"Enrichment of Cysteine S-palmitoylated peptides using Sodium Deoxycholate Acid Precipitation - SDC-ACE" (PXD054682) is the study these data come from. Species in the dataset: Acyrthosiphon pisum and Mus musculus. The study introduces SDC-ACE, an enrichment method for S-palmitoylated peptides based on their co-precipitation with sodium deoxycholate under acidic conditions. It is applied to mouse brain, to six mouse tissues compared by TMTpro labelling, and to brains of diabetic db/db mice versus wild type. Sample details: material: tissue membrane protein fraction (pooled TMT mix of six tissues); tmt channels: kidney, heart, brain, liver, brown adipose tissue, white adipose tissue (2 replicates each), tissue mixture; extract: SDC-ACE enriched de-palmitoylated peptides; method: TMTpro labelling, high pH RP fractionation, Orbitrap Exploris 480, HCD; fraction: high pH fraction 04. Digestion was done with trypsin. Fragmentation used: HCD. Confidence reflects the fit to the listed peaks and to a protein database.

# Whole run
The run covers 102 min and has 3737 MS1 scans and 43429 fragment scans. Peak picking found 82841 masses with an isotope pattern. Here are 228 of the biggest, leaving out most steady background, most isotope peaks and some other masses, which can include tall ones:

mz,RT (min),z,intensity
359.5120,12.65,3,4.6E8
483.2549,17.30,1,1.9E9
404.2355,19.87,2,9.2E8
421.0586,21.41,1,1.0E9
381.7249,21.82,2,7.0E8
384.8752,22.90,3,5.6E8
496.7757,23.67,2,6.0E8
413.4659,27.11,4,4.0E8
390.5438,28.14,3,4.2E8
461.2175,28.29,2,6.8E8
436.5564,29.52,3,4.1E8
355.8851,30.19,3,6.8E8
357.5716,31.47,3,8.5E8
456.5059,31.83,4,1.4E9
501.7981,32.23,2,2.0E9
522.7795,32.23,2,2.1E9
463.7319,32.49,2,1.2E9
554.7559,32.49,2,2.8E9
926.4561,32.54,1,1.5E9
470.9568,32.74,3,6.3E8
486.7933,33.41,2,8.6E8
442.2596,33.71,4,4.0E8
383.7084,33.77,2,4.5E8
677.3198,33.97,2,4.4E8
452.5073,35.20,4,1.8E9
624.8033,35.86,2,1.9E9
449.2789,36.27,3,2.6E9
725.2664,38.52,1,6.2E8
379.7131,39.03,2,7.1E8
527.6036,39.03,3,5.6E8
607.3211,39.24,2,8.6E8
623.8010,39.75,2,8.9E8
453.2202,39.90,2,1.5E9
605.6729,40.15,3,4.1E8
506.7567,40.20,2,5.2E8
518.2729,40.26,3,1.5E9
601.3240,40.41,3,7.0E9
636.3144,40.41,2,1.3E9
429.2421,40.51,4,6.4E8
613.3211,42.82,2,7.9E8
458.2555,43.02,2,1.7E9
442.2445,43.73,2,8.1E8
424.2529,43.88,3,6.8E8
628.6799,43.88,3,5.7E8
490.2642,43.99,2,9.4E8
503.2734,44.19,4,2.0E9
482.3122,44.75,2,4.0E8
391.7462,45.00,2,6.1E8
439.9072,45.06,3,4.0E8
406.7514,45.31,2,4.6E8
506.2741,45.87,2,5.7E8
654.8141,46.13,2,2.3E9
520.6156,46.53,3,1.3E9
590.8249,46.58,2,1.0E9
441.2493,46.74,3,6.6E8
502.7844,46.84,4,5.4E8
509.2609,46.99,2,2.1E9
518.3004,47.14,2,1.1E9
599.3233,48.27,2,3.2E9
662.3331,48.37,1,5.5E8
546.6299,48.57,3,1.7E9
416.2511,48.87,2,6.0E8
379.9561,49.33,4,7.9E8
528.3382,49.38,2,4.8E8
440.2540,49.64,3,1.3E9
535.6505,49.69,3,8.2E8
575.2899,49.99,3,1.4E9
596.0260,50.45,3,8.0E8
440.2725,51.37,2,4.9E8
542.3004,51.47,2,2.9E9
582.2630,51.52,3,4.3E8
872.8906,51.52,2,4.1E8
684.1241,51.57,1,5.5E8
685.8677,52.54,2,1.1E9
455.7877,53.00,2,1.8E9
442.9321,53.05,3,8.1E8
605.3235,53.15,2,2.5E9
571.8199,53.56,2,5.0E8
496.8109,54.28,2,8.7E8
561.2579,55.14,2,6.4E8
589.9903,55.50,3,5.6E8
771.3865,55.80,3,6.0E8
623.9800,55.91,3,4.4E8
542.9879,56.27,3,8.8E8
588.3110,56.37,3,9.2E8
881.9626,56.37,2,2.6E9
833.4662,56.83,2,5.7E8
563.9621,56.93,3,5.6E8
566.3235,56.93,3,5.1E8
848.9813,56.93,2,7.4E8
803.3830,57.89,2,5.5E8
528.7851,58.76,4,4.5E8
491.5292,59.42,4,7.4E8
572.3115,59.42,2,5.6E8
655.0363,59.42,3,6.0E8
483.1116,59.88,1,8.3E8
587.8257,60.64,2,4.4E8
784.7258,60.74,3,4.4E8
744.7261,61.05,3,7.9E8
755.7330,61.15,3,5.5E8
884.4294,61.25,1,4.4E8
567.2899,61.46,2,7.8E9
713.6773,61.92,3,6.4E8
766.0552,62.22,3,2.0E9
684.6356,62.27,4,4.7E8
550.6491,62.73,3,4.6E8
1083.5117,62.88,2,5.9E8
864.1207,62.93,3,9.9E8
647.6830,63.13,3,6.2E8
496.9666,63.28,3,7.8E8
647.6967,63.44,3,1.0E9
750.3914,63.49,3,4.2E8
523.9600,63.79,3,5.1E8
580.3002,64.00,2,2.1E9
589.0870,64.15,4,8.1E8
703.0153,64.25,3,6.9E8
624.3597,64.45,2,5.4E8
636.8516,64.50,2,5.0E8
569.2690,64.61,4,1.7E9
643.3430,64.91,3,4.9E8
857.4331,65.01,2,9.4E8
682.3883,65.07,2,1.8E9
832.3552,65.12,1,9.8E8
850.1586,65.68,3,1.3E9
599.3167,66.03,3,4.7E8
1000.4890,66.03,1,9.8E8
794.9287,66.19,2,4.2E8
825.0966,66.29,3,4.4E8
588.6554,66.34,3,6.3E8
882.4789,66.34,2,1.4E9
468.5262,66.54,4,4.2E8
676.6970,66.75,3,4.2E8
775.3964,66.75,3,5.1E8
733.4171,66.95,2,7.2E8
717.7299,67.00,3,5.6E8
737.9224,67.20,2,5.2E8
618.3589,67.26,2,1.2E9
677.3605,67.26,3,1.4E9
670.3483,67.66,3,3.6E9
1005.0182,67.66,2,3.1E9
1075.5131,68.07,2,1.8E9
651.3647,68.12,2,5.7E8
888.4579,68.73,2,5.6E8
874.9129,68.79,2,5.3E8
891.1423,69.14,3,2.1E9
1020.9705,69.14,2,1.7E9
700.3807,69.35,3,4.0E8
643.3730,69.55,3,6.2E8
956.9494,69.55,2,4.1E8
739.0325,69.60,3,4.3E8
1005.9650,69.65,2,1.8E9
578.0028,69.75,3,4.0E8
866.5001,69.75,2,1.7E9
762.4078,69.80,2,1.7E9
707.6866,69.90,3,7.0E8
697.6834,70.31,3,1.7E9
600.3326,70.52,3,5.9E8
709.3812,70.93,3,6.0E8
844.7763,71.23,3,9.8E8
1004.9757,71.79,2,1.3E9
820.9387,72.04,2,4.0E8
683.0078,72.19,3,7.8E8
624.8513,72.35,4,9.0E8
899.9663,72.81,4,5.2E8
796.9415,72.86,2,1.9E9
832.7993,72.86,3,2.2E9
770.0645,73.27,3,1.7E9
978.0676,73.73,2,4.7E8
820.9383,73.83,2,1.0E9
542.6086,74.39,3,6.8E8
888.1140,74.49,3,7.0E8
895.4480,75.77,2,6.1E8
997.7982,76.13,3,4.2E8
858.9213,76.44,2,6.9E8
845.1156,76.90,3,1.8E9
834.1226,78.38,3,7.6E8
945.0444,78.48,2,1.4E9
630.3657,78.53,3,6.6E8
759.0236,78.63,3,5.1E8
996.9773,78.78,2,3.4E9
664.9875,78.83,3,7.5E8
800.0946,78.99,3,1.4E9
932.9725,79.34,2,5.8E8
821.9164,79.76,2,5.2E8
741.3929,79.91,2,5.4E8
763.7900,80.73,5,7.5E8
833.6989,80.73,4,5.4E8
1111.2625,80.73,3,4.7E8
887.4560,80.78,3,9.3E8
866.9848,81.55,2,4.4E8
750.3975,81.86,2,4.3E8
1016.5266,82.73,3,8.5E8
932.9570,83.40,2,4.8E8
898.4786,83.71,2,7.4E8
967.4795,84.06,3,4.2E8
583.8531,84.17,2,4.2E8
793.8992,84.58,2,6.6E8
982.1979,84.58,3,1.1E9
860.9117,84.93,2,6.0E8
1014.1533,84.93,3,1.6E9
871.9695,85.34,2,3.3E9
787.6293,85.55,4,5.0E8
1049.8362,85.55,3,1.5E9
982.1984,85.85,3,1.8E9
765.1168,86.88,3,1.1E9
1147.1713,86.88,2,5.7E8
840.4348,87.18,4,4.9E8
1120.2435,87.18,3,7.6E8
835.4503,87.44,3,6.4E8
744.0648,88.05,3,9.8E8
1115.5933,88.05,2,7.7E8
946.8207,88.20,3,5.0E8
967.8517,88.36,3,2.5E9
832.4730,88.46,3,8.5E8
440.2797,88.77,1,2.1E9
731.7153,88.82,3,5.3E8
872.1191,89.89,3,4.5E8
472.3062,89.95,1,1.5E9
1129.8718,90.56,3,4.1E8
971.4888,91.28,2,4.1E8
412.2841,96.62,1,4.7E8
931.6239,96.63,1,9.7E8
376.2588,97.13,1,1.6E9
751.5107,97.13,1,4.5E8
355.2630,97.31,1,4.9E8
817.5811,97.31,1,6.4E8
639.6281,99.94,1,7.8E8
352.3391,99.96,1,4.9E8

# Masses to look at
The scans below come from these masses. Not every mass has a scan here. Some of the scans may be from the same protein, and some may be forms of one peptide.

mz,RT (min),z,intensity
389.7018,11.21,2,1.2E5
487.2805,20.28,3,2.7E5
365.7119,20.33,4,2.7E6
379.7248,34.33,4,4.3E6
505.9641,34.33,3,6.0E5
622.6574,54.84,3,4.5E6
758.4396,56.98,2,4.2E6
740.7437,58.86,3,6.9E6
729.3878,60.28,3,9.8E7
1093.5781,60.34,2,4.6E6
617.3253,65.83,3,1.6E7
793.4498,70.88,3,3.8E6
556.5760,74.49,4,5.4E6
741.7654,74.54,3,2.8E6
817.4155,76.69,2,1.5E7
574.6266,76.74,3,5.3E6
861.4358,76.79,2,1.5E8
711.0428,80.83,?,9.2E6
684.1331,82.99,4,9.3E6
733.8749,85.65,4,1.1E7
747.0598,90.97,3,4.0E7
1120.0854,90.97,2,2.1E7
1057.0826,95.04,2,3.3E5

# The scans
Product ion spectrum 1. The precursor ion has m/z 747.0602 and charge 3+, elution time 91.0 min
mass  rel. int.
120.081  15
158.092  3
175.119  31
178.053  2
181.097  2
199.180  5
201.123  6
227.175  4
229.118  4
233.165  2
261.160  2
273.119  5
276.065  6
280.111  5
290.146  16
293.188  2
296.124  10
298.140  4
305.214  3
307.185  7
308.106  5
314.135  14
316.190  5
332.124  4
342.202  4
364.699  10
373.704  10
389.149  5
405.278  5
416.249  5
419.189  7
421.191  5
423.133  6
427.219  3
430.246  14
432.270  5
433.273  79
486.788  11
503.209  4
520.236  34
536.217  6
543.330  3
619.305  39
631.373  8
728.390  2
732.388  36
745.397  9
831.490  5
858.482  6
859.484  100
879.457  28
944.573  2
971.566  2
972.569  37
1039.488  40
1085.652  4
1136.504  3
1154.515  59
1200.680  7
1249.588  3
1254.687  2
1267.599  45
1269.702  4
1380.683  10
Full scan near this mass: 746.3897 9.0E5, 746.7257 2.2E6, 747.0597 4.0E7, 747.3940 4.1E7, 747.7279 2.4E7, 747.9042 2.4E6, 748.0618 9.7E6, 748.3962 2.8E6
Putative peptide: [TMTpro]-QPTDIILDC[Carbamidomethyl]FLVTEDR
Match confidence: near certain, 99%
Competing matches: none in contention
Source protein: Tapasin-related protein (Tapbpl, Q8VD31)
Labelled peaks: 859.484: b5, 433.273: b1, 1154.515: y9, 1267.599: y10, 1039.488: y8, 619.305: y5, 972.569: b6, 732.388: y6, 520.236: y4, 175.119: y1, 879.457: y7, 290.146: y2, 120.081: imm F, 314.135: int(PTD), 1380.683: y11, 296.124: int(PTD-H2O), 631.373: b3, 419.189: y3, 1200.680: b8, 201.123: int(VT), 423.133: int(DC[Carbamidomethyl]F), 276.065: int(DC[Carbamidomethyl]), 536.217: int(LDC[Carbamidomethyl]F), 199.180: int(II-CO), 280.111: int(C[Carbamidomethyl]F-CO), 831.490: a5, 389.149: int(LDC[Carbamidomethyl]), 405.278: a1, 273.119: y2-NH3, 308.106: int(C[Carbamidomethyl]F), 421.191: int(C[Carbamidomethyl]FL), 342.202: int(DII), 229.118: int(DI), 1085.652: b7, 227.175: int(II), 503.209: y4-NH3, 1249.588: y10-H2O, 158.092: y1-NH3, 1136.504: y9-H2O, 305.214: intact tag, 427.219: int(PTDI), 261.160: int(FL), 728.390: b4-H2O, 233.165: int(FL-CO), 944.573: a6

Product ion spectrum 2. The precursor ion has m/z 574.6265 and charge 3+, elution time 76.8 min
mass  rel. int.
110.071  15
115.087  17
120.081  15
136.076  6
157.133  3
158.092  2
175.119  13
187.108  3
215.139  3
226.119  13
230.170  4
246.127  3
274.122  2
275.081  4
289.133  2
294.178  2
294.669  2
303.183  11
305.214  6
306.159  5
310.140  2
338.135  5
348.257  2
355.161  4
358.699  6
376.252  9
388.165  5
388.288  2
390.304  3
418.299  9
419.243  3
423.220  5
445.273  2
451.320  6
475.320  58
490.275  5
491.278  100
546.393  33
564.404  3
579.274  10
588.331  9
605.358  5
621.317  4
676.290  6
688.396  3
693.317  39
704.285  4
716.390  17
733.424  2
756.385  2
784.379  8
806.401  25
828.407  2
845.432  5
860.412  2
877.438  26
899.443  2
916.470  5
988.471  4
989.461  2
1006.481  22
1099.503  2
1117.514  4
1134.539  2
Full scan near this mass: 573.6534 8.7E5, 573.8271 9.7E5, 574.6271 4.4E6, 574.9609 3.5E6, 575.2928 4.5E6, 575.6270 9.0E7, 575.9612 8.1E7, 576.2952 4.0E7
Putative peptide: [TMTpro]-ADPQEAINC[Carbamidomethyl]LMR
Match confidence: near certain, 99%
Competing matches: none in contention
Source protein: Alpha-soluble NSF attachment protein (Napa, Q9DB05)
Labelled peaks: 491.278: b2, 693.317: y5, 877.438: y7, 806.401: y6, 1006.481: y8, 716.390: b4, 175.119: y1, 226.119: int(PQ), 579.274: y4, 376.252: b1, 588.331: b3, 676.290: y5-NH3, 305.214: intact tag, 916.470: b6, 306.159: y2, 845.432: b5, 388.165: int(INC[Carbamidomethyl]), 275.081: int(NC[Carbamidomethyl]), 1117.514: y9-NH3, 355.161: int(PQE), 988.471: y8-H2O, 419.243: y3, 688.396: a4, 246.127: int(C[Carbamidomethyl]L-CO), 899.443: b6-NH3, 828.407: b5-NH3, 289.133: y2-NH3, 1134.539: y9, 989.461: y8-NH3, 274.122: int(C[Carbamidomethyl]L), 348.257: a1, 158.092: y1-NH3, 860.412: y7-NH3

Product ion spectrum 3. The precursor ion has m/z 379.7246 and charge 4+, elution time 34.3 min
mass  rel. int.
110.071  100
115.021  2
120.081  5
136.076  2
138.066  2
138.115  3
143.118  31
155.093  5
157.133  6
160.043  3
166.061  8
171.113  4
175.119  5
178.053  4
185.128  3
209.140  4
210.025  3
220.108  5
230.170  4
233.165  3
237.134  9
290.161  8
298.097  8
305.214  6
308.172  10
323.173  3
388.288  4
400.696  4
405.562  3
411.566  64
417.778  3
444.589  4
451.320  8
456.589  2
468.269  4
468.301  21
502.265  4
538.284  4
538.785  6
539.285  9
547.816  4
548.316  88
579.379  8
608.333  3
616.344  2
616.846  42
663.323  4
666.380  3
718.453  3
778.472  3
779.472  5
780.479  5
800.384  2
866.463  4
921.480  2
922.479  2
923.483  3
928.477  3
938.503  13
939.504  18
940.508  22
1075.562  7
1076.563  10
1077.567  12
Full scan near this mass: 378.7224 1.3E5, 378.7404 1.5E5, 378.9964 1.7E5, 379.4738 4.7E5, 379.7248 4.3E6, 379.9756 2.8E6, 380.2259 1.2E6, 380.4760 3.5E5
Putative peptide: IAVHC[Carbamidomethyl]TVRGAK[TMTpro]
Match confidence: near certain, 99%
Competing matches: none in contention
Source protein: Large ribosomal subunit protein uL5 (Rpl11, Q9CXW4)
Labelled peaks: 110.071: imm H, 548.316: y7 2+, 411.566: y8 3+, 616.846: y8 2+, 143.118: int(AV-CO), 468.301: y6 2+, 308.172: int(AVH), 237.134: int(VH), 451.320: y1, 579.379: y3, 298.097: int(HC[Carbamidomethyl]), 305.214: intact tag, 157.133: a2, 171.113: int(AV), 444.589: y9 3+, 209.140: int(VH-CO), 468.269: y10 3+, 718.453: y4-NH3, 185.128: b2, 417.778: y5 2+, 608.333: y8-NH3 2+, 666.380: y9 2+

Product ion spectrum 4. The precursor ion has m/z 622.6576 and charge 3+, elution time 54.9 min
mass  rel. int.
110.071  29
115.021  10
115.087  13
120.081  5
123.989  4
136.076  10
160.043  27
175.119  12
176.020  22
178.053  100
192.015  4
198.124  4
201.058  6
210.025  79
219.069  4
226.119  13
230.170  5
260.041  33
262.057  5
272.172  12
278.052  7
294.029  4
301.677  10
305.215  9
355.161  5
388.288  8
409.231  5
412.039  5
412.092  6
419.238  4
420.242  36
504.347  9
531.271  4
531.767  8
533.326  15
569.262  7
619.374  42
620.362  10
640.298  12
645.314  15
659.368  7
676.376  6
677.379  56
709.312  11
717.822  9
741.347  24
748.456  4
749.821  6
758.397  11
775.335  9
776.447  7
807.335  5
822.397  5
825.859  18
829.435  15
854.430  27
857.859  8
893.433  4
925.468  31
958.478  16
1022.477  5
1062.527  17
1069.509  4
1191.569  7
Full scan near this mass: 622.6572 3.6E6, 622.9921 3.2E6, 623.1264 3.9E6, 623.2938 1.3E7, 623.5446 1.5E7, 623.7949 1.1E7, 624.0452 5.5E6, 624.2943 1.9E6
Putative peptide: K[TMTpro]ADPQEAINC[Carbamidomethyl]LM[Oxidation]R
Match confidence: very likely, 85%
Competing matches: none in contention
Source protein: Alpha-soluble NSF attachment protein (Napa, Q9DB05)
Labelled peaks: 619.374: b3, 958.478: y8-CH4SO, 645.314: y5-CH4SO, 829.435: y7-CH4SO, 175.119: y1, 758.397: y6-CH4SO, 709.312: y5, 301.677: b3-NH3 2+, 504.347: b2, 305.215: intact tag, 355.161: y5 2+, 1022.477: y8, 822.397: y6, 893.433: y7, 531.271: y4-CH4SO

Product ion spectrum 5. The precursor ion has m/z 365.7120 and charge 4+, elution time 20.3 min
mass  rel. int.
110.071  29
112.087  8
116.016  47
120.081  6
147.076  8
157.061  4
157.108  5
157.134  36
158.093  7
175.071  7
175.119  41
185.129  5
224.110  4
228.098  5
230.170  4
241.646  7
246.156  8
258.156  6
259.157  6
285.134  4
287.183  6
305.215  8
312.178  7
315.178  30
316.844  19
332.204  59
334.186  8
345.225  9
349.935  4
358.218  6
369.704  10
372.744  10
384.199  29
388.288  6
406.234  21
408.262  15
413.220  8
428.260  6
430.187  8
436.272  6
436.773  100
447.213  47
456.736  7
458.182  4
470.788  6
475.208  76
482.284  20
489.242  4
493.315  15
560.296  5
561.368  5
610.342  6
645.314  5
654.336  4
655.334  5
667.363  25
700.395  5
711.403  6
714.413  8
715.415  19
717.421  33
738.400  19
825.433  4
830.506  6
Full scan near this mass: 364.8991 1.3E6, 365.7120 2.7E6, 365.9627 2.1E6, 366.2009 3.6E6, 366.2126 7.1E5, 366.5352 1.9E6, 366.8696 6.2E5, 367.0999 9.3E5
Putative peptide: RTGC[Carbamidomethyl]IGAK[TMTpro]HR
Match confidence: near certain, 99%
Competing matches: none in contention
Source protein: Large ribosomal subunit protein uL5 (Rpl11, Q9CXW4)
Labelled peaks: 436.773: y5 2+, 475.208: b4, 447.213: a4, 175.119: y1, 315.178: b3, 110.071: imm H, 493.315: y6 2+, 408.262: y4 2+, 372.744: y3 2+, 305.215: intact tag, 112.087: imm R-NH3, 158.093: b3 2+, 312.178: y2, 428.260: y5-NH3 2+, 287.183: a3, 258.156: b2, 157.108: y1-H2O, 561.368: int(GAK[TMTpro]), 645.314: b6, 458.182: b4-NH3

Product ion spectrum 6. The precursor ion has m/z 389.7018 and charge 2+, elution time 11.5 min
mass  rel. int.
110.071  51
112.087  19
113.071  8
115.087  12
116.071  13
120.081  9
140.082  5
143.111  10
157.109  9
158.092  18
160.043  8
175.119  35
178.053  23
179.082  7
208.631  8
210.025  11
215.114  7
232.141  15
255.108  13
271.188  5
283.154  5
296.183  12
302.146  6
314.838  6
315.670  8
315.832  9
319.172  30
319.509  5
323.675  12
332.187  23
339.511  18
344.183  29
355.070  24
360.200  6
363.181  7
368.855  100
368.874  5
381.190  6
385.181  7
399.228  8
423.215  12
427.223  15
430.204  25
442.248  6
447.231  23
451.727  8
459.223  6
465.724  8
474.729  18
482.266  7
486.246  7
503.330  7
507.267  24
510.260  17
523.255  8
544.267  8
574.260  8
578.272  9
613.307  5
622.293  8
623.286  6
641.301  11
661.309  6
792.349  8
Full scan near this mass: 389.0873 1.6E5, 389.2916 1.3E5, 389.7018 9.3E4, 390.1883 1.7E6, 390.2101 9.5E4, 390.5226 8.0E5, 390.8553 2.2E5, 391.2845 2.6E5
Putative peptide: REGGFGR
Match confidence: toss-up, 50%
Competing matches: none in contention
Source protein: Eukaryotic translation initiation factor 3 subunit A (A0A8R1W097, Acyrthosiphon pisum), if the peptide is right
Labelled peaks: 175.119: y1, 112.087: imm R-NH3, 158.092: y1-NH3, 232.141: y2, 157.109: y1-H2O, 120.081: imm F, 622.293: y6, 215.114: y2-NH3, 381.190: precursor-NH3 2+

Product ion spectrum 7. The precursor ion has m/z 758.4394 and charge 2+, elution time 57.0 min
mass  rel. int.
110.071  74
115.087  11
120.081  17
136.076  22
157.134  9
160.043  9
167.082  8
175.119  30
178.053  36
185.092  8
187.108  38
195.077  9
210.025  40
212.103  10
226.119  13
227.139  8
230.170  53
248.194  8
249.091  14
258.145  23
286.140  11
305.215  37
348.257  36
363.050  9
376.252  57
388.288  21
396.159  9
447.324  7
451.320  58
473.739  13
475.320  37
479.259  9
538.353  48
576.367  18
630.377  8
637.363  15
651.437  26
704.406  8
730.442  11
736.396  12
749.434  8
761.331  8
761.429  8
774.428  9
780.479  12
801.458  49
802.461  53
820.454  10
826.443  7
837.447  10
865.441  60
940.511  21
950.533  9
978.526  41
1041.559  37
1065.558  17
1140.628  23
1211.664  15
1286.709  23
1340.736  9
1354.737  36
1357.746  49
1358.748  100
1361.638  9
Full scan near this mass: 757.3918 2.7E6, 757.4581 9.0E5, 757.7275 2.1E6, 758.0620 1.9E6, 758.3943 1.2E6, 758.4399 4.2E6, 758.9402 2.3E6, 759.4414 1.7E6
Putative peptide: [TMTpro]-AVTC[Carbamidomethyl]EISK[TMTpro]
Match confidence: near certain, 99%
Competing matches: none in contention
Source protein: Tapasin-related protein (Tapbpl, Q8VD31)
Labelled peaks: 865.441: b5, 451.320: y1, 376.252: b1, 538.353: y2, 978.526: b6, 475.320: b2, 1041.559: y6, 305.215: intact tag, 348.257: a1, 651.437: y3, 1140.628: y7, 940.511: y5, 576.367: b3, 1065.558: b7, 780.479: y4, 736.396: b4, 837.447: a5, 950.533: a6, 749.434: precursor-H2O 2+, 447.324: a2

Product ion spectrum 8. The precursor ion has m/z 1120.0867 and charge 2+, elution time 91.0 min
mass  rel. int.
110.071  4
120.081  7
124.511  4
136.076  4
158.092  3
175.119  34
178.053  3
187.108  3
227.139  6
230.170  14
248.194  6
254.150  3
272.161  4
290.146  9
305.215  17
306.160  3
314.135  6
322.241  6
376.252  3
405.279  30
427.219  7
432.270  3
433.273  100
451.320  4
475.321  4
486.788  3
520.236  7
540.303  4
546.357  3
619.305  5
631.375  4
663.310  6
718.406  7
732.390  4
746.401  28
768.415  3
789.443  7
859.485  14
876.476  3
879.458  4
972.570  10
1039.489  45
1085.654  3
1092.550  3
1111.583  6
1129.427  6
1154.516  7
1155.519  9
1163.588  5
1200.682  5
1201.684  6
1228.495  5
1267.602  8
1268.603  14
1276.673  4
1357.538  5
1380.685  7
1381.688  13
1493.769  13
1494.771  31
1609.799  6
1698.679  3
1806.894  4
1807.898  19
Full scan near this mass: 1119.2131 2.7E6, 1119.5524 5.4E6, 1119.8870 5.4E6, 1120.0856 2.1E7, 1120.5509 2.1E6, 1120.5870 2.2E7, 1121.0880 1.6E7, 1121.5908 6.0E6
The same neutral mass as scan 1, in a different charge state and at about the same time. Recurring here: scan 1's y4, y5, y6, y7, y8, y9, y10 and y11.
Putative peptide: [TMTpro]-QPTDIILDC[Carbamidomethyl]FLVTEDR
Match confidence: near certain, 99%
Competing matches: none in contention
Source protein: Tapasin-related protein (Tapbpl, Q8VD31)
Labelled peaks: 433.273: b1, 1039.489: y8, 175.119: y1, 405.279: a1, 746.401: b4, 305.215: intact tag, 859.485: b5, 1493.769: y12, 972.570: b6, 290.146: y2, 1155.519: y9 iso1, 1267.602: y10, 1154.516: y9, 520.236: y4, 1380.685: y11, 718.406: a4, 120.081: imm F, 427.219: int(PTDI), 1201.684: b8 iso1, 314.135: int(PTD), 1200.682: b8, 619.305: y5, 732.390: y6, 540.303: int(PTDII), 879.458: y7, 1806.894: y15, 631.375: b3, 1085.654: b7, 158.092: y1-NH3

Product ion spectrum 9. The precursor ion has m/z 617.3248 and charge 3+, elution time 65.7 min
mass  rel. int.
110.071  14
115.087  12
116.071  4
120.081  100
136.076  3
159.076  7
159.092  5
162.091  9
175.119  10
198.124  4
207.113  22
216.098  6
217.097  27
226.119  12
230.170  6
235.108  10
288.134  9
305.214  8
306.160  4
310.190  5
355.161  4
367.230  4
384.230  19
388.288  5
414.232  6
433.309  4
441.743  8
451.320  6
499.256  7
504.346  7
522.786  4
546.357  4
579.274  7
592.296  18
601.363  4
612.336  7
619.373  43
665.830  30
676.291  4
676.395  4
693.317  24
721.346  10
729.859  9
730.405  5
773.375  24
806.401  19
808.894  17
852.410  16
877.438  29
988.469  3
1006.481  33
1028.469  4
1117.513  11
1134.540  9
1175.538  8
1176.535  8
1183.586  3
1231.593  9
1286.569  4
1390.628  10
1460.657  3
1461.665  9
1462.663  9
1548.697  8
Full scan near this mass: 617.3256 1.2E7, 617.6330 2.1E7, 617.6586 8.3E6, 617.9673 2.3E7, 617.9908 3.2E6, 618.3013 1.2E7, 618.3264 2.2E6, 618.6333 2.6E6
Relative to scan 4, this peptide measures about 16.00 Da lighter. Recurring here: scan 4's b2, b3 and y1. Moved by the same mass: that scan's y5 to 693.317, y6 to 806.401, y7 to 877.438, y8 to 1006.481.
Putative peptide: K[TMTpro]ADPQEAINC[Carbamidomethyl]LMR
Match confidence: very likely, 85%
Competing matches: [TMTpro]-KADPQEAINC[Carbamidomethyl]LMR (long shot, 15%)
The site of the modification is ambiguous.
Source protein: Alpha-soluble NSF attachment protein (Napa, Q9DB05)
Labelled peaks (top candidate): 619.373: b3, 1006.481: y8, 877.438: y7, 693.317: y5, 806.401: y6, 1117.513: y9-NH3, 175.119: y1, 1134.540: y9, 1231.593: y10, 305.214: intact tag, 504.346: b2, 579.274: y4, 414.232: b5-NH3 2+, 310.190: b3 2+, 355.161: int(PQE), 522.786: b7 2+, 601.363: b3-H2O, 306.160: y2, 676.291: y5-NH3, 988.469: y8-H2O

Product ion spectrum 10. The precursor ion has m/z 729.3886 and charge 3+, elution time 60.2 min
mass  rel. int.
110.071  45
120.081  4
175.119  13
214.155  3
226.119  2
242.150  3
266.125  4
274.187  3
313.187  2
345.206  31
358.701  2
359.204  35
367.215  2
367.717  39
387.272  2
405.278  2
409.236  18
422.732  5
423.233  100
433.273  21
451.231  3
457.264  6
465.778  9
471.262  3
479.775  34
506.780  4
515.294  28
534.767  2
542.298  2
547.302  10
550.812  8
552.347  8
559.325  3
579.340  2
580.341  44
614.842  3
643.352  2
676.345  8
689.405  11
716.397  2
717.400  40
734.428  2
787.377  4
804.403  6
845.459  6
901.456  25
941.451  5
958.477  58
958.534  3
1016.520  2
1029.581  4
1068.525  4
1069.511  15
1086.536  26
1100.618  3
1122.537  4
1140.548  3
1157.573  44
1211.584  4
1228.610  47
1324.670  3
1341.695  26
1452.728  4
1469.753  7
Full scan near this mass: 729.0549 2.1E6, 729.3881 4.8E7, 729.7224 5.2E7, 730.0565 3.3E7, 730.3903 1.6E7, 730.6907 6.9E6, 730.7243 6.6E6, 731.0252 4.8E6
Putative peptide: [TMTpro]-QFHQLAAQGPQEC[Carbamidomethyl]LVR
Match confidence: near certain, 99%
Competing matches: none in contention
Source protein: Dysferlin (Dysf, Q9ESD7)
Labelled peaks: 423.233: b4 2+, 958.477: y8, 1228.610: y11, 110.071: imm H, 580.341: b2, 1157.573: y10, 717.400: b3, 359.204: b3 2+, 479.775: b5 2+, 515.294: b6 2+, 1086.536: y9, 1341.695: y12, 901.456: y7, 433.273: b1, 1069.511: y9-NH3, 175.119: y1, 689.405: a3, 547.302: y4, 550.812: b7 2+, 552.347: a2, 676.345: y5, 1469.753: y13, 845.459: b4, 804.403: y6, 941.451: y8-NH3, 1452.728: y13-NH3, 1211.584: y11-NH3, 266.125: int(HQ), 1029.581: b6, 120.081: imm F, 1068.525: y9-H2O, 506.780: b6-NH3 2+, 787.377: y6-NH3, 1140.548: y10-NH3, 451.231: y7 2+, 214.155: int(QL-CO), 958.534: b5, 614.842: b8 2+, 471.262: b5-NH3 2+, 242.150: int(QL), 1100.618: b7, 274.187: y2, 1324.670: y12-NH3, 226.119: int(PQ), 313.187: int(QLA), 387.272: y3, 643.352: b9 2+, 542.298: b7-NH3 2+, 534.767: y9-H2O 2+, 405.278: a1

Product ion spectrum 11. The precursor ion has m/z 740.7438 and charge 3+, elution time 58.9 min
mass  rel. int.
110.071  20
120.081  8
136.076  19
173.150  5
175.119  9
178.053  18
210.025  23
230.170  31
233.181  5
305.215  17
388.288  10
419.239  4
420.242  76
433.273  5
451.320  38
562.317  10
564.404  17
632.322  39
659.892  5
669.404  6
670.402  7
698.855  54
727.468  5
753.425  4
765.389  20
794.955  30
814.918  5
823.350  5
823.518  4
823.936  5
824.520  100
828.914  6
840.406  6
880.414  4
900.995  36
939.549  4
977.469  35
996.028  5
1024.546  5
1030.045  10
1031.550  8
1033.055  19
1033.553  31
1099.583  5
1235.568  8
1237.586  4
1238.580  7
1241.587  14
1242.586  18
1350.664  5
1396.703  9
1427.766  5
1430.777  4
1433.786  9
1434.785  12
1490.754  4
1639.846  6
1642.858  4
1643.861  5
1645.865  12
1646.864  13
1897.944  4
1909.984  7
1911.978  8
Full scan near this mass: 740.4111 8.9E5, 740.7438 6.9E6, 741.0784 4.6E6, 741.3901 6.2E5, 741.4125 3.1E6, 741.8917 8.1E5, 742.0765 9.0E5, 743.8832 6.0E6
Putative peptide: [TMTpro]-DPN[Deamidated]GK[TMTpro]C[Carbamidomethyl]DPYIK[TMTpro]
Match confidence: near certain, 98%
Competing matches: none in contention
Source protein: Dysferlin (Dysf, Q9ESD7)
Labelled peaks: 824.520: y4, 420.242: b1, 698.855: b7 2+, 632.322: b3, 451.320: y1, 900.995: y10 2+, 977.469: int(PN[Deamidated]GK[TMTpro]C[Carbamidomethyl]D), 794.955: y8 2+, 765.389: int(N[Deamidated]GK[TMTpro]C[Carbamidomethyl]), 136.076: imm Y, 564.404: y2, 305.215: intact tag, 1396.703: b7, 828.914: b9 2+, 727.468: y3, 1099.583: y6, 939.549: y5

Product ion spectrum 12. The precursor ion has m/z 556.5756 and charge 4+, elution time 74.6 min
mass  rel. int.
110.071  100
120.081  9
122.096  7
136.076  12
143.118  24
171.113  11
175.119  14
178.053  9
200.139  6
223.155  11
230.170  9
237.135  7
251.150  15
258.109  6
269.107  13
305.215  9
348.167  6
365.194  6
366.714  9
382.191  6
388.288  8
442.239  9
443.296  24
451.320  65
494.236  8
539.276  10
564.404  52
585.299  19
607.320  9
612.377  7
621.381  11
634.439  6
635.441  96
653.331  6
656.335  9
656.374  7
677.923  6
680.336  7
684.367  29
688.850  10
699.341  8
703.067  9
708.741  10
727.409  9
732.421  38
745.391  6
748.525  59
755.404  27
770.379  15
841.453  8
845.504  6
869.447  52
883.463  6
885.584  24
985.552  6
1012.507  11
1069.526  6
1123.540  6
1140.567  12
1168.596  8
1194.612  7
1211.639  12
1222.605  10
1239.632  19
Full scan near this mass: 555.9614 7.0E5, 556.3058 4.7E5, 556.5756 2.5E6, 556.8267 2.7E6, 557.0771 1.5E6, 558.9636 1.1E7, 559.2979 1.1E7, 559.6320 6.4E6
Putative peptide: VADRLEANLEQVHLALK[TMTpro]
Match confidence: near certain, 99%
Competing matches: none in contention
Source protein: Dysferlin (Dysf, Q9ESD7)
Labelled peaks: 110.071: imm H, 635.441: y3, 451.320: y1, 748.525: y4, 564.404: y2, 869.447: b8, 684.367: b6, 755.404: b7, 885.584: y5, 443.296: y5 2+, 143.118: a2, 1239.632: b11, 251.150: int(HL), 1211.639: a11, 171.113: b2, 621.381: y8 2+, 223.155: int(HL-CO), 708.741: y16 3+, 1222.605: b11-NH3, 305.215: intact tag, 727.409: a7, 442.239: b4, 494.236: int(EQVH), 841.453: a8, 656.374: a6, 612.377: y8-H2O 2+, 237.135: int(VH), 258.109: int(EQ), 365.194: int(QVH), 677.923: y9 2+

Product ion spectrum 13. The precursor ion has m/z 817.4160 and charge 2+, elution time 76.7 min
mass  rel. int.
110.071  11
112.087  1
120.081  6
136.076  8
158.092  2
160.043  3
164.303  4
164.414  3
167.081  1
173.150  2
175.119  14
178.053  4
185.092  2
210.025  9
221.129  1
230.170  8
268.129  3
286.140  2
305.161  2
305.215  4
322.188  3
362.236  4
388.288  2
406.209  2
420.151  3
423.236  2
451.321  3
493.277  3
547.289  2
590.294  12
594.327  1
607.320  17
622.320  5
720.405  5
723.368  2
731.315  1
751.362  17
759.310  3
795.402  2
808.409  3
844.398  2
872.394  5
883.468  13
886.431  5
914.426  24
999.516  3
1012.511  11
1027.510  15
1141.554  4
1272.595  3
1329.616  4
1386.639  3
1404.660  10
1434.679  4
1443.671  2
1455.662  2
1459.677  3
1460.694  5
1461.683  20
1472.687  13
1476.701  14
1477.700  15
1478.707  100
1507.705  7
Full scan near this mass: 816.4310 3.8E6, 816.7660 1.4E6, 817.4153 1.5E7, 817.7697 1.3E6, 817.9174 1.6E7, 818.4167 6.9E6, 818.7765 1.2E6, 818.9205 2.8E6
Putative peptide: [TMTpro]-GMEEYIPSTFR
Match confidence: near certain, 99%
Competing matches: none in contention
Source protein: N-acetyltransferase 8F1 (Nat8f1, Q9JIZ0)
Labelled peaks: 914.426: b5, 751.362: b4, 607.320: y5, 1027.510: b6, 175.119: y1, 883.468: y7, 590.294: y5-NH3, 1012.511: y8, 136.076: imm Y, 120.081: imm F, 622.320: b3, 886.431: a5, 720.405: y6, 1141.554: y9, 362.236: b1, 305.215: intact tag, 1272.595: y10, 493.277: b2, 808.409: precursor-H2O 2+, 999.516: a6, 268.129: int(PST-H2O), 322.188: y2, 158.092: y1-NH3, 305.161: y2-NH3, 723.368: a4, 286.140: int(PST), 423.236: y3, 406.209: y3-NH3, 112.087: imm R-NH3, 594.327: a3

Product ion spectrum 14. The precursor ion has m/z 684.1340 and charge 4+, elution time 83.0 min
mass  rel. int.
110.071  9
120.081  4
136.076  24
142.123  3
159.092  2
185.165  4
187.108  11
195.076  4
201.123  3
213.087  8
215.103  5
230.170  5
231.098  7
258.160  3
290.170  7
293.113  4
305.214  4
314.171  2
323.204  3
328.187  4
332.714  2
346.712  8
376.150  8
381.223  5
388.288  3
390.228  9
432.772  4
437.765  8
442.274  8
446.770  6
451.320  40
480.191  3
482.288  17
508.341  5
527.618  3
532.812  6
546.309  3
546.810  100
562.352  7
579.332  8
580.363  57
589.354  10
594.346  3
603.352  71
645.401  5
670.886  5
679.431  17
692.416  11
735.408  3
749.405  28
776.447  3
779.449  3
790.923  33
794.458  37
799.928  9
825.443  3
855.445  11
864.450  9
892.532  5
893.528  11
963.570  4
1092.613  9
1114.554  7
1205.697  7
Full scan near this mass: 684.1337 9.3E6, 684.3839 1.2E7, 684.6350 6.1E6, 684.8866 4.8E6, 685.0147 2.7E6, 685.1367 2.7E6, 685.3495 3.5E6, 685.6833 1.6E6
Putative peptide: [TMTpro]-HHISIAEIYETELVDVEK[TMTpro]
Match confidence: very likely, 90%
Competing matches: none in contention
Source protein: Alpha-soluble NSF attachment protein (Napa, Q9DB05)
Labelled peaks: 546.810: b7 2+, 603.352: b8 2+, 580.363: y2, 451.320: y1, 794.458: y4, 790.923: b11-H2O 2+, 749.405: b10 2+, 136.076: imm Y, 679.431: y3, 482.288: b6 2+, 692.416: b3, 855.445: b12-H2O 2+, 893.528: y5, 187.108: int(VD-CO), 110.071: imm H, 390.228: b4 2+, 864.450: b12 2+, 1092.613: b7, 799.928: b11 2+, 442.274: b1, 579.332: b2, 346.712: b3 2+, 437.765: b5-H2O 2+, 213.087: int(ET-H2O), 562.352: y2-H2O, 290.170: b2 2+, 1205.697: b8, 231.098: int(ET), 446.770: b5 2+, 892.532: b5, 381.223: b4-H2O 2+, 215.103: int(VD), 963.570: b6, 293.113: int(YE), 305.214: intact tag, 328.187: int(LVD), 779.449: b4, 201.123: int(IS), 776.447: y4-H2O, 594.346: b8-H2O 2+, 314.171: int(IAE)

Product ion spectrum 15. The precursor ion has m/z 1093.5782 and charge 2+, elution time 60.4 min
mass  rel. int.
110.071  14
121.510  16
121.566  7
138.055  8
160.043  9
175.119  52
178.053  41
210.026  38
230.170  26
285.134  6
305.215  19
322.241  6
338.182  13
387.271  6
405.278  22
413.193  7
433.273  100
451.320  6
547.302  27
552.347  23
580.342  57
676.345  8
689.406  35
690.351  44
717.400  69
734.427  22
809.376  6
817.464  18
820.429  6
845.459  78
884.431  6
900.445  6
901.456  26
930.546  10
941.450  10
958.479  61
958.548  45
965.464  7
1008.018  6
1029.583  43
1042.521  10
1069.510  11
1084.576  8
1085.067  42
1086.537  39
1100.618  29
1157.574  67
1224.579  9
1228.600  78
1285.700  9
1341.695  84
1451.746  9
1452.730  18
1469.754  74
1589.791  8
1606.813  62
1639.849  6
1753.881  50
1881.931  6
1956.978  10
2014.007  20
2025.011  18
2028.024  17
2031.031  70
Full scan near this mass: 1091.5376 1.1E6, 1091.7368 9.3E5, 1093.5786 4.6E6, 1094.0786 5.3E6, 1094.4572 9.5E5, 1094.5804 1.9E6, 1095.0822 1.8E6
Same neutral mass as scan 10, at another charge and at about the same time. The peaks in common include scan 10's y5, y7, y8, y9, y10, y11, y12 and y13.
Putative peptide: [TMTpro]-QFHQLAAQGPQEC[Carbamidomethyl]LVR
Match confidence: near certain, 99%
Competing matches: none in contention
Source protein: Dysferlin (Dysf, Q9ESD7)
Labelled peaks: 433.273: b1, 1341.695: y12, 1228.600: y11, 845.459: b4, 1469.754: y13, 717.400: b3, 1157.574: y10, 1606.813: y14, 958.479: y8, 580.342: b2, 175.119: y1, 1753.881: y15, 958.548: b5, 1029.583: b6, 1085.067: precursor-NH3 2+, 1086.537: y9, 689.406: a3, 1100.618: b7, 547.302: y4, 901.456: y7, 552.347: a2, 405.278: a1, 305.215: intact tag, 1452.730: y13-NH3, 817.464: a4, 110.071: imm H, 1069.510: y9-NH3, 930.546: a5, 941.450: y8-NH3, 1285.700: b9, 1451.746: y13-H2O, 1084.576: precursor-H2O 2+, 676.345: y5, 1589.791: y14-NH3, 413.193: int(FHQ), 820.429: b12 2+, 900.445: b13 2+, 387.271: y3, 884.431: y7-NH3, 285.134: int(FH), 1639.849: b12

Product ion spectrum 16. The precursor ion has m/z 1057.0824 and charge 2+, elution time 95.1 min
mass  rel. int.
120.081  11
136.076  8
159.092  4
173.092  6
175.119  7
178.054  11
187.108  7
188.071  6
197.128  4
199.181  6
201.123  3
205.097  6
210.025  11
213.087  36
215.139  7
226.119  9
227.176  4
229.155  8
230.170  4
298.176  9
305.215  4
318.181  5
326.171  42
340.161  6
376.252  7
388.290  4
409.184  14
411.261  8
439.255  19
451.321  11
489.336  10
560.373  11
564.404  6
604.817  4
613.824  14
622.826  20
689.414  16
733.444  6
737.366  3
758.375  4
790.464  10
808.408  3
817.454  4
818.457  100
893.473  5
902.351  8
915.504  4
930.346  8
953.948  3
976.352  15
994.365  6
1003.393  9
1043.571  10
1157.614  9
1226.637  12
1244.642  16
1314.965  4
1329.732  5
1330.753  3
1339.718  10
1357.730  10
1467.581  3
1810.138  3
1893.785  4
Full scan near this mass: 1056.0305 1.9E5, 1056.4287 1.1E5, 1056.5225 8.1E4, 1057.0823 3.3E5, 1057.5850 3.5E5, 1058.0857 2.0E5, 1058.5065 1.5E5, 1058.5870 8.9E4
Putative peptide: [TMTpro]-ALAEEPQNSLPDIIIW
Match confidence: near certain, 99%
Competing matches: none in contention
Source protein: Dysferlin (Dysf, Q9ESD7)
Labelled peaks: 818.457: b5, 326.171: int(LPD), 439.255: int(LPDI), 689.414: b4, 1244.642: b9, 1226.637: b9-H2O, 560.373: b3, 1357.730: b10, 1043.571: b7, 790.464: a5, 1339.718: b10-H2O, 489.336: b2, 1157.614: b8, 298.176: int(SLP), 376.252: b1, 205.097: y1, 340.161: int(PQN), 1329.732: a10, 318.181: y2, 305.215: intact tag, 915.504: b6, 159.092: imm W

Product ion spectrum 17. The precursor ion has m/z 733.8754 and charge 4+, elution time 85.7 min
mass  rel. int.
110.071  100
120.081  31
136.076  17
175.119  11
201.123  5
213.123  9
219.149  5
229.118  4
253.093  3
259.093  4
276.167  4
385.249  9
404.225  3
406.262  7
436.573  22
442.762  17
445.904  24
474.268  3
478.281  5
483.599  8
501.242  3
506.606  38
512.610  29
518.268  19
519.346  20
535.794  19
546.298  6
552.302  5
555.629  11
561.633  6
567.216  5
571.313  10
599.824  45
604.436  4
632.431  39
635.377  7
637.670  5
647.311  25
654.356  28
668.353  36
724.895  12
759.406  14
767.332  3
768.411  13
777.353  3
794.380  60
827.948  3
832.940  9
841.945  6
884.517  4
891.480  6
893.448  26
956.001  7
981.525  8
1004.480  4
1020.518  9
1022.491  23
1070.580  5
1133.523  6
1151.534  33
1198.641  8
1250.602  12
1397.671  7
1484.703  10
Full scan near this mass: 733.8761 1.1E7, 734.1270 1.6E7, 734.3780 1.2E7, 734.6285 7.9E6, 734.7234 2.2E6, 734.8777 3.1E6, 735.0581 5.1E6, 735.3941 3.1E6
Putative peptide: [TMTpro]-TLLHDADAGHLSFVEEVFENQTR
Match confidence: near certain, 99%
Competing matches: none in contention
Source protein: Dysferlin (Dysf, Q9ESD7)
Labelled peaks: 110.071: imm H, 794.380: y6, 599.824: b9 2+, 632.431: b3, 668.353: b10 2+, 1151.534: y9, 120.081: imm F, 512.610: b12 3+, 893.448: y7, 647.311: y5, 445.904: b10 3+, 1022.491: y8, 519.346: b2, 535.794: b7 2+, 518.268: y4, 442.762: b5 2+, 759.406: b12-H2O 2+, 768.411: b12 2+, 1250.602: y10, 724.895: b11 2+, 175.119: y1, 1484.703: y12, 571.313: b8 2+, 832.940: b13-H2O 2+, 1020.518: b16 2+, 385.249: b4 2+, 483.599: b11 3+, 1198.641: b9, 956.001: b15 2+, 1397.671: y11, 406.262: b1, 891.480: b14 2+, 561.633: b13 3+, 841.945: b13 2+, 1133.523: y9-H2O, 1070.580: b7, 478.281: b6 2+, 637.670: b15 3+, 201.123: int(LS), 884.517: b5, 604.436: a3, 1004.480: y8-H2O, 259.093: int(EE), 276.167: y2, 229.118: int(VE), 253.093: int(HD), 501.242: y4-NH3, 777.353: y6-NH3, 404.225: y3

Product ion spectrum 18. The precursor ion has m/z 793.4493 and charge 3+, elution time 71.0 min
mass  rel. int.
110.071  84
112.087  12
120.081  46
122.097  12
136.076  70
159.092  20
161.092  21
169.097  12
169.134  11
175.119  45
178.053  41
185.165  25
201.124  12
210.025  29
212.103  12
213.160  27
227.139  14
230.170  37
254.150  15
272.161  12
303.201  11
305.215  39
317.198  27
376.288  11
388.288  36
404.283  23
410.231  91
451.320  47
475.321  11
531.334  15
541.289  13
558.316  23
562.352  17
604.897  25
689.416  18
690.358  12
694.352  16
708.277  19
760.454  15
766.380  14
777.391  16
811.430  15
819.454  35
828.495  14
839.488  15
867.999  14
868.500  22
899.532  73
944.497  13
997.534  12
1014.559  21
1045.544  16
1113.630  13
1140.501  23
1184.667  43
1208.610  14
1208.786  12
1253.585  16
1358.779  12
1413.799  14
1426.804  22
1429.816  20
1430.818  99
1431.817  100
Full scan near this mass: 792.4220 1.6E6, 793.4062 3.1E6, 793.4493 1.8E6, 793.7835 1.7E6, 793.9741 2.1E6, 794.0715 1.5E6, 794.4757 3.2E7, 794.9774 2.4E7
Putative peptide: ASLC[Carbamidomethyl]VLGPGDEAPLDK[TMTpro]K[TMTpro]
Match confidence: likely, 80%
Competing matches: none in contention
Source protein: Dysferlin (Dysf, Q9ESD7), if the peptide is right
Labelled peaks: 451.320: y1, 305.215: intact tag, 604.897: y5 2+, 868.500: y11 2+ iso1, 839.488: y10 2+, 254.150: b3-H2O, 867.999: y11 2+, 272.161: b3, 1208.786: y5

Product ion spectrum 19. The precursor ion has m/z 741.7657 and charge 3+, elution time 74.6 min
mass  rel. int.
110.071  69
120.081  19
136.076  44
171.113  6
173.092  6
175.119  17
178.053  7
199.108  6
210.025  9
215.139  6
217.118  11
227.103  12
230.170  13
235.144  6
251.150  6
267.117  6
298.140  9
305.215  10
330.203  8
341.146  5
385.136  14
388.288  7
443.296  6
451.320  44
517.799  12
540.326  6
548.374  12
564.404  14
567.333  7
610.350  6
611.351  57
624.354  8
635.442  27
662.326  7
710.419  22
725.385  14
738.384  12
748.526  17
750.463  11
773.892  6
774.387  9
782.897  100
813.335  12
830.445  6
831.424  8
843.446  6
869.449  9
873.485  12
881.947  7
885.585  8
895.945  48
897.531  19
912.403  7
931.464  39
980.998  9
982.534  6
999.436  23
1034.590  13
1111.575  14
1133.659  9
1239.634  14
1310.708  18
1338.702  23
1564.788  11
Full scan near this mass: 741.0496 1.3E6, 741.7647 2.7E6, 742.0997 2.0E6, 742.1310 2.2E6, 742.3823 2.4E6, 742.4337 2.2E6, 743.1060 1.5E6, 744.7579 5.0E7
Same neutral mass as scan 12, in a different charge state and at about the same time. Recurring here: scan 12's b8, b11, y1, y2, y3, y4, y5 and y5 2+.
Putative peptide: VADRLEANLEQVHLALK[TMTpro]
Match confidence: near certain, 99%
Competing matches: none in contention
Source protein: Dysferlin (Dysf, Q9ESD7)
Labelled peaks: 110.071: imm H, 451.320: y1, 635.442: y3, 1338.702: b12, 1310.708: a12, 748.526: y4, 1111.575: b10, 564.404: y2, 1239.634: b11, 738.384: b13 2+, 305.215: intact tag, 869.449: b8, 885.585: y5, 982.534: b9, 171.113: b2, 830.445: b15 2+, 443.296: y5 2+

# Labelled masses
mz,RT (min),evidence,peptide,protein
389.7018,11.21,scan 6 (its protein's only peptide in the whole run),REGGFGR (uncertain),"Eukaryotic translation initiation factor 3 subunit A (A0A8R1W097), if the peptide is right (rests on one peptide)"
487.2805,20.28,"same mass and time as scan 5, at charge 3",RTGC[Carbamidomethyl]IGAK[TMTpro]HR,Rpl11
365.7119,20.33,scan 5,RTGC[Carbamidomethyl]IGAK[TMTpro]HR,Rpl11
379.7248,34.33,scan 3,IAVHC[Carbamidomethyl]TVRGAK[TMTpro],Rpl11
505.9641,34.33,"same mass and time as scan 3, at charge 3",IAVHC[Carbamidomethyl]TVRGAK[TMTpro],Rpl11
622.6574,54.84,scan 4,K[TMTpro]ADPQEAINC[Carbamidomethyl]LM[Oxidation]R,Napa
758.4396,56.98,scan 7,[TMTpro]-AVTC[Carbamidomethyl]EISK[TMTpro],Tapbpl
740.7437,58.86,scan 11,[TMTpro]-DPN[Deamidated]GK[TMTpro]C[Carbamidomethyl]DPYIK[TMTpro],Dysf
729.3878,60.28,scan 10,[TMTpro]-QFHQLAAQGPQEC[Carbamidomethyl]LVR,Dysf
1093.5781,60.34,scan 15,[TMTpro]-QFHQLAAQGPQEC[Carbamidomethyl]LVR,Dysf
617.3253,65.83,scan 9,K[TMTpro]ADPQEAINC[Carbamidomethyl]LMR (site uncertain),Napa
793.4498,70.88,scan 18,ASLC[Carbamidomethyl]VLGPGDEAPLDK[TMTpro]K[TMTpro] (uncertain),"Dysf, if the peptide is right"
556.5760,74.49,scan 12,VADRLEANLEQVHLALK[TMTpro],Dysf
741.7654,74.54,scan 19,VADRLEANLEQVHLALK[TMTpro],Dysf
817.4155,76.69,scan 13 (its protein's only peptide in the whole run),[TMTpro]-GMEEYIPSTFR,Nat8f1 (rests on one peptide)
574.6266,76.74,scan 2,[TMTpro]-ADPQEAINC[Carbamidomethyl]LMR,Napa
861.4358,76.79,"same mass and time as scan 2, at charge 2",[TMTpro]-ADPQEAINC[Carbamidomethyl]LMR,Napa
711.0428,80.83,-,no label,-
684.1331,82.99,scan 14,[TMTpro]-HHISIAEIYETELVDVEK[TMTpro],Napa
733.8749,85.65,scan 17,[TMTpro]-TLLHDADAGHLSFVEEVFENQTR,Dysf
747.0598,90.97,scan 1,[TMTpro]-QPTDIILDC[Carbamidomethyl]FLVTEDR,Tapbpl
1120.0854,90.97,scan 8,[TMTpro]-QPTDIILDC[Carbamidomethyl]FLVTEDR,Tapbpl
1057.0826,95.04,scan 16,[TMTpro]-ALAEEPQNSLPDIIIW,Dysf

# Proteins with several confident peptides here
- Scans 1, 7 and 8: 2 peptides of Tapasin-related protein (Tapbpl, Q8VD31). These scans cover residues 35-50 and 123-130 of its 451 residues.
- Scans 2, 4, 9 and 14: 3 peptides of Alpha-soluble NSF attachment protein (Napa, Q9DB05). These scans cover residues 94-106 and 123-140 of its 295 residues.
- Scans 3 and 5: 2 peptides of Large ribosomal subunit protein uL5 (Rpl11, Q9CXW4). These scans cover residues 68-78 and 147-156 of its 178 residues.
- Scans 10, 11, 12, 15, 16, 17 and 19: 5 peptides of Dysferlin (Dysf, Q9ESD7). These scans cover residues 691-707, 791-806, 947-969, 1576-1591 and 1604-1614 of its 2090 residues. Scan 18 may belong here too.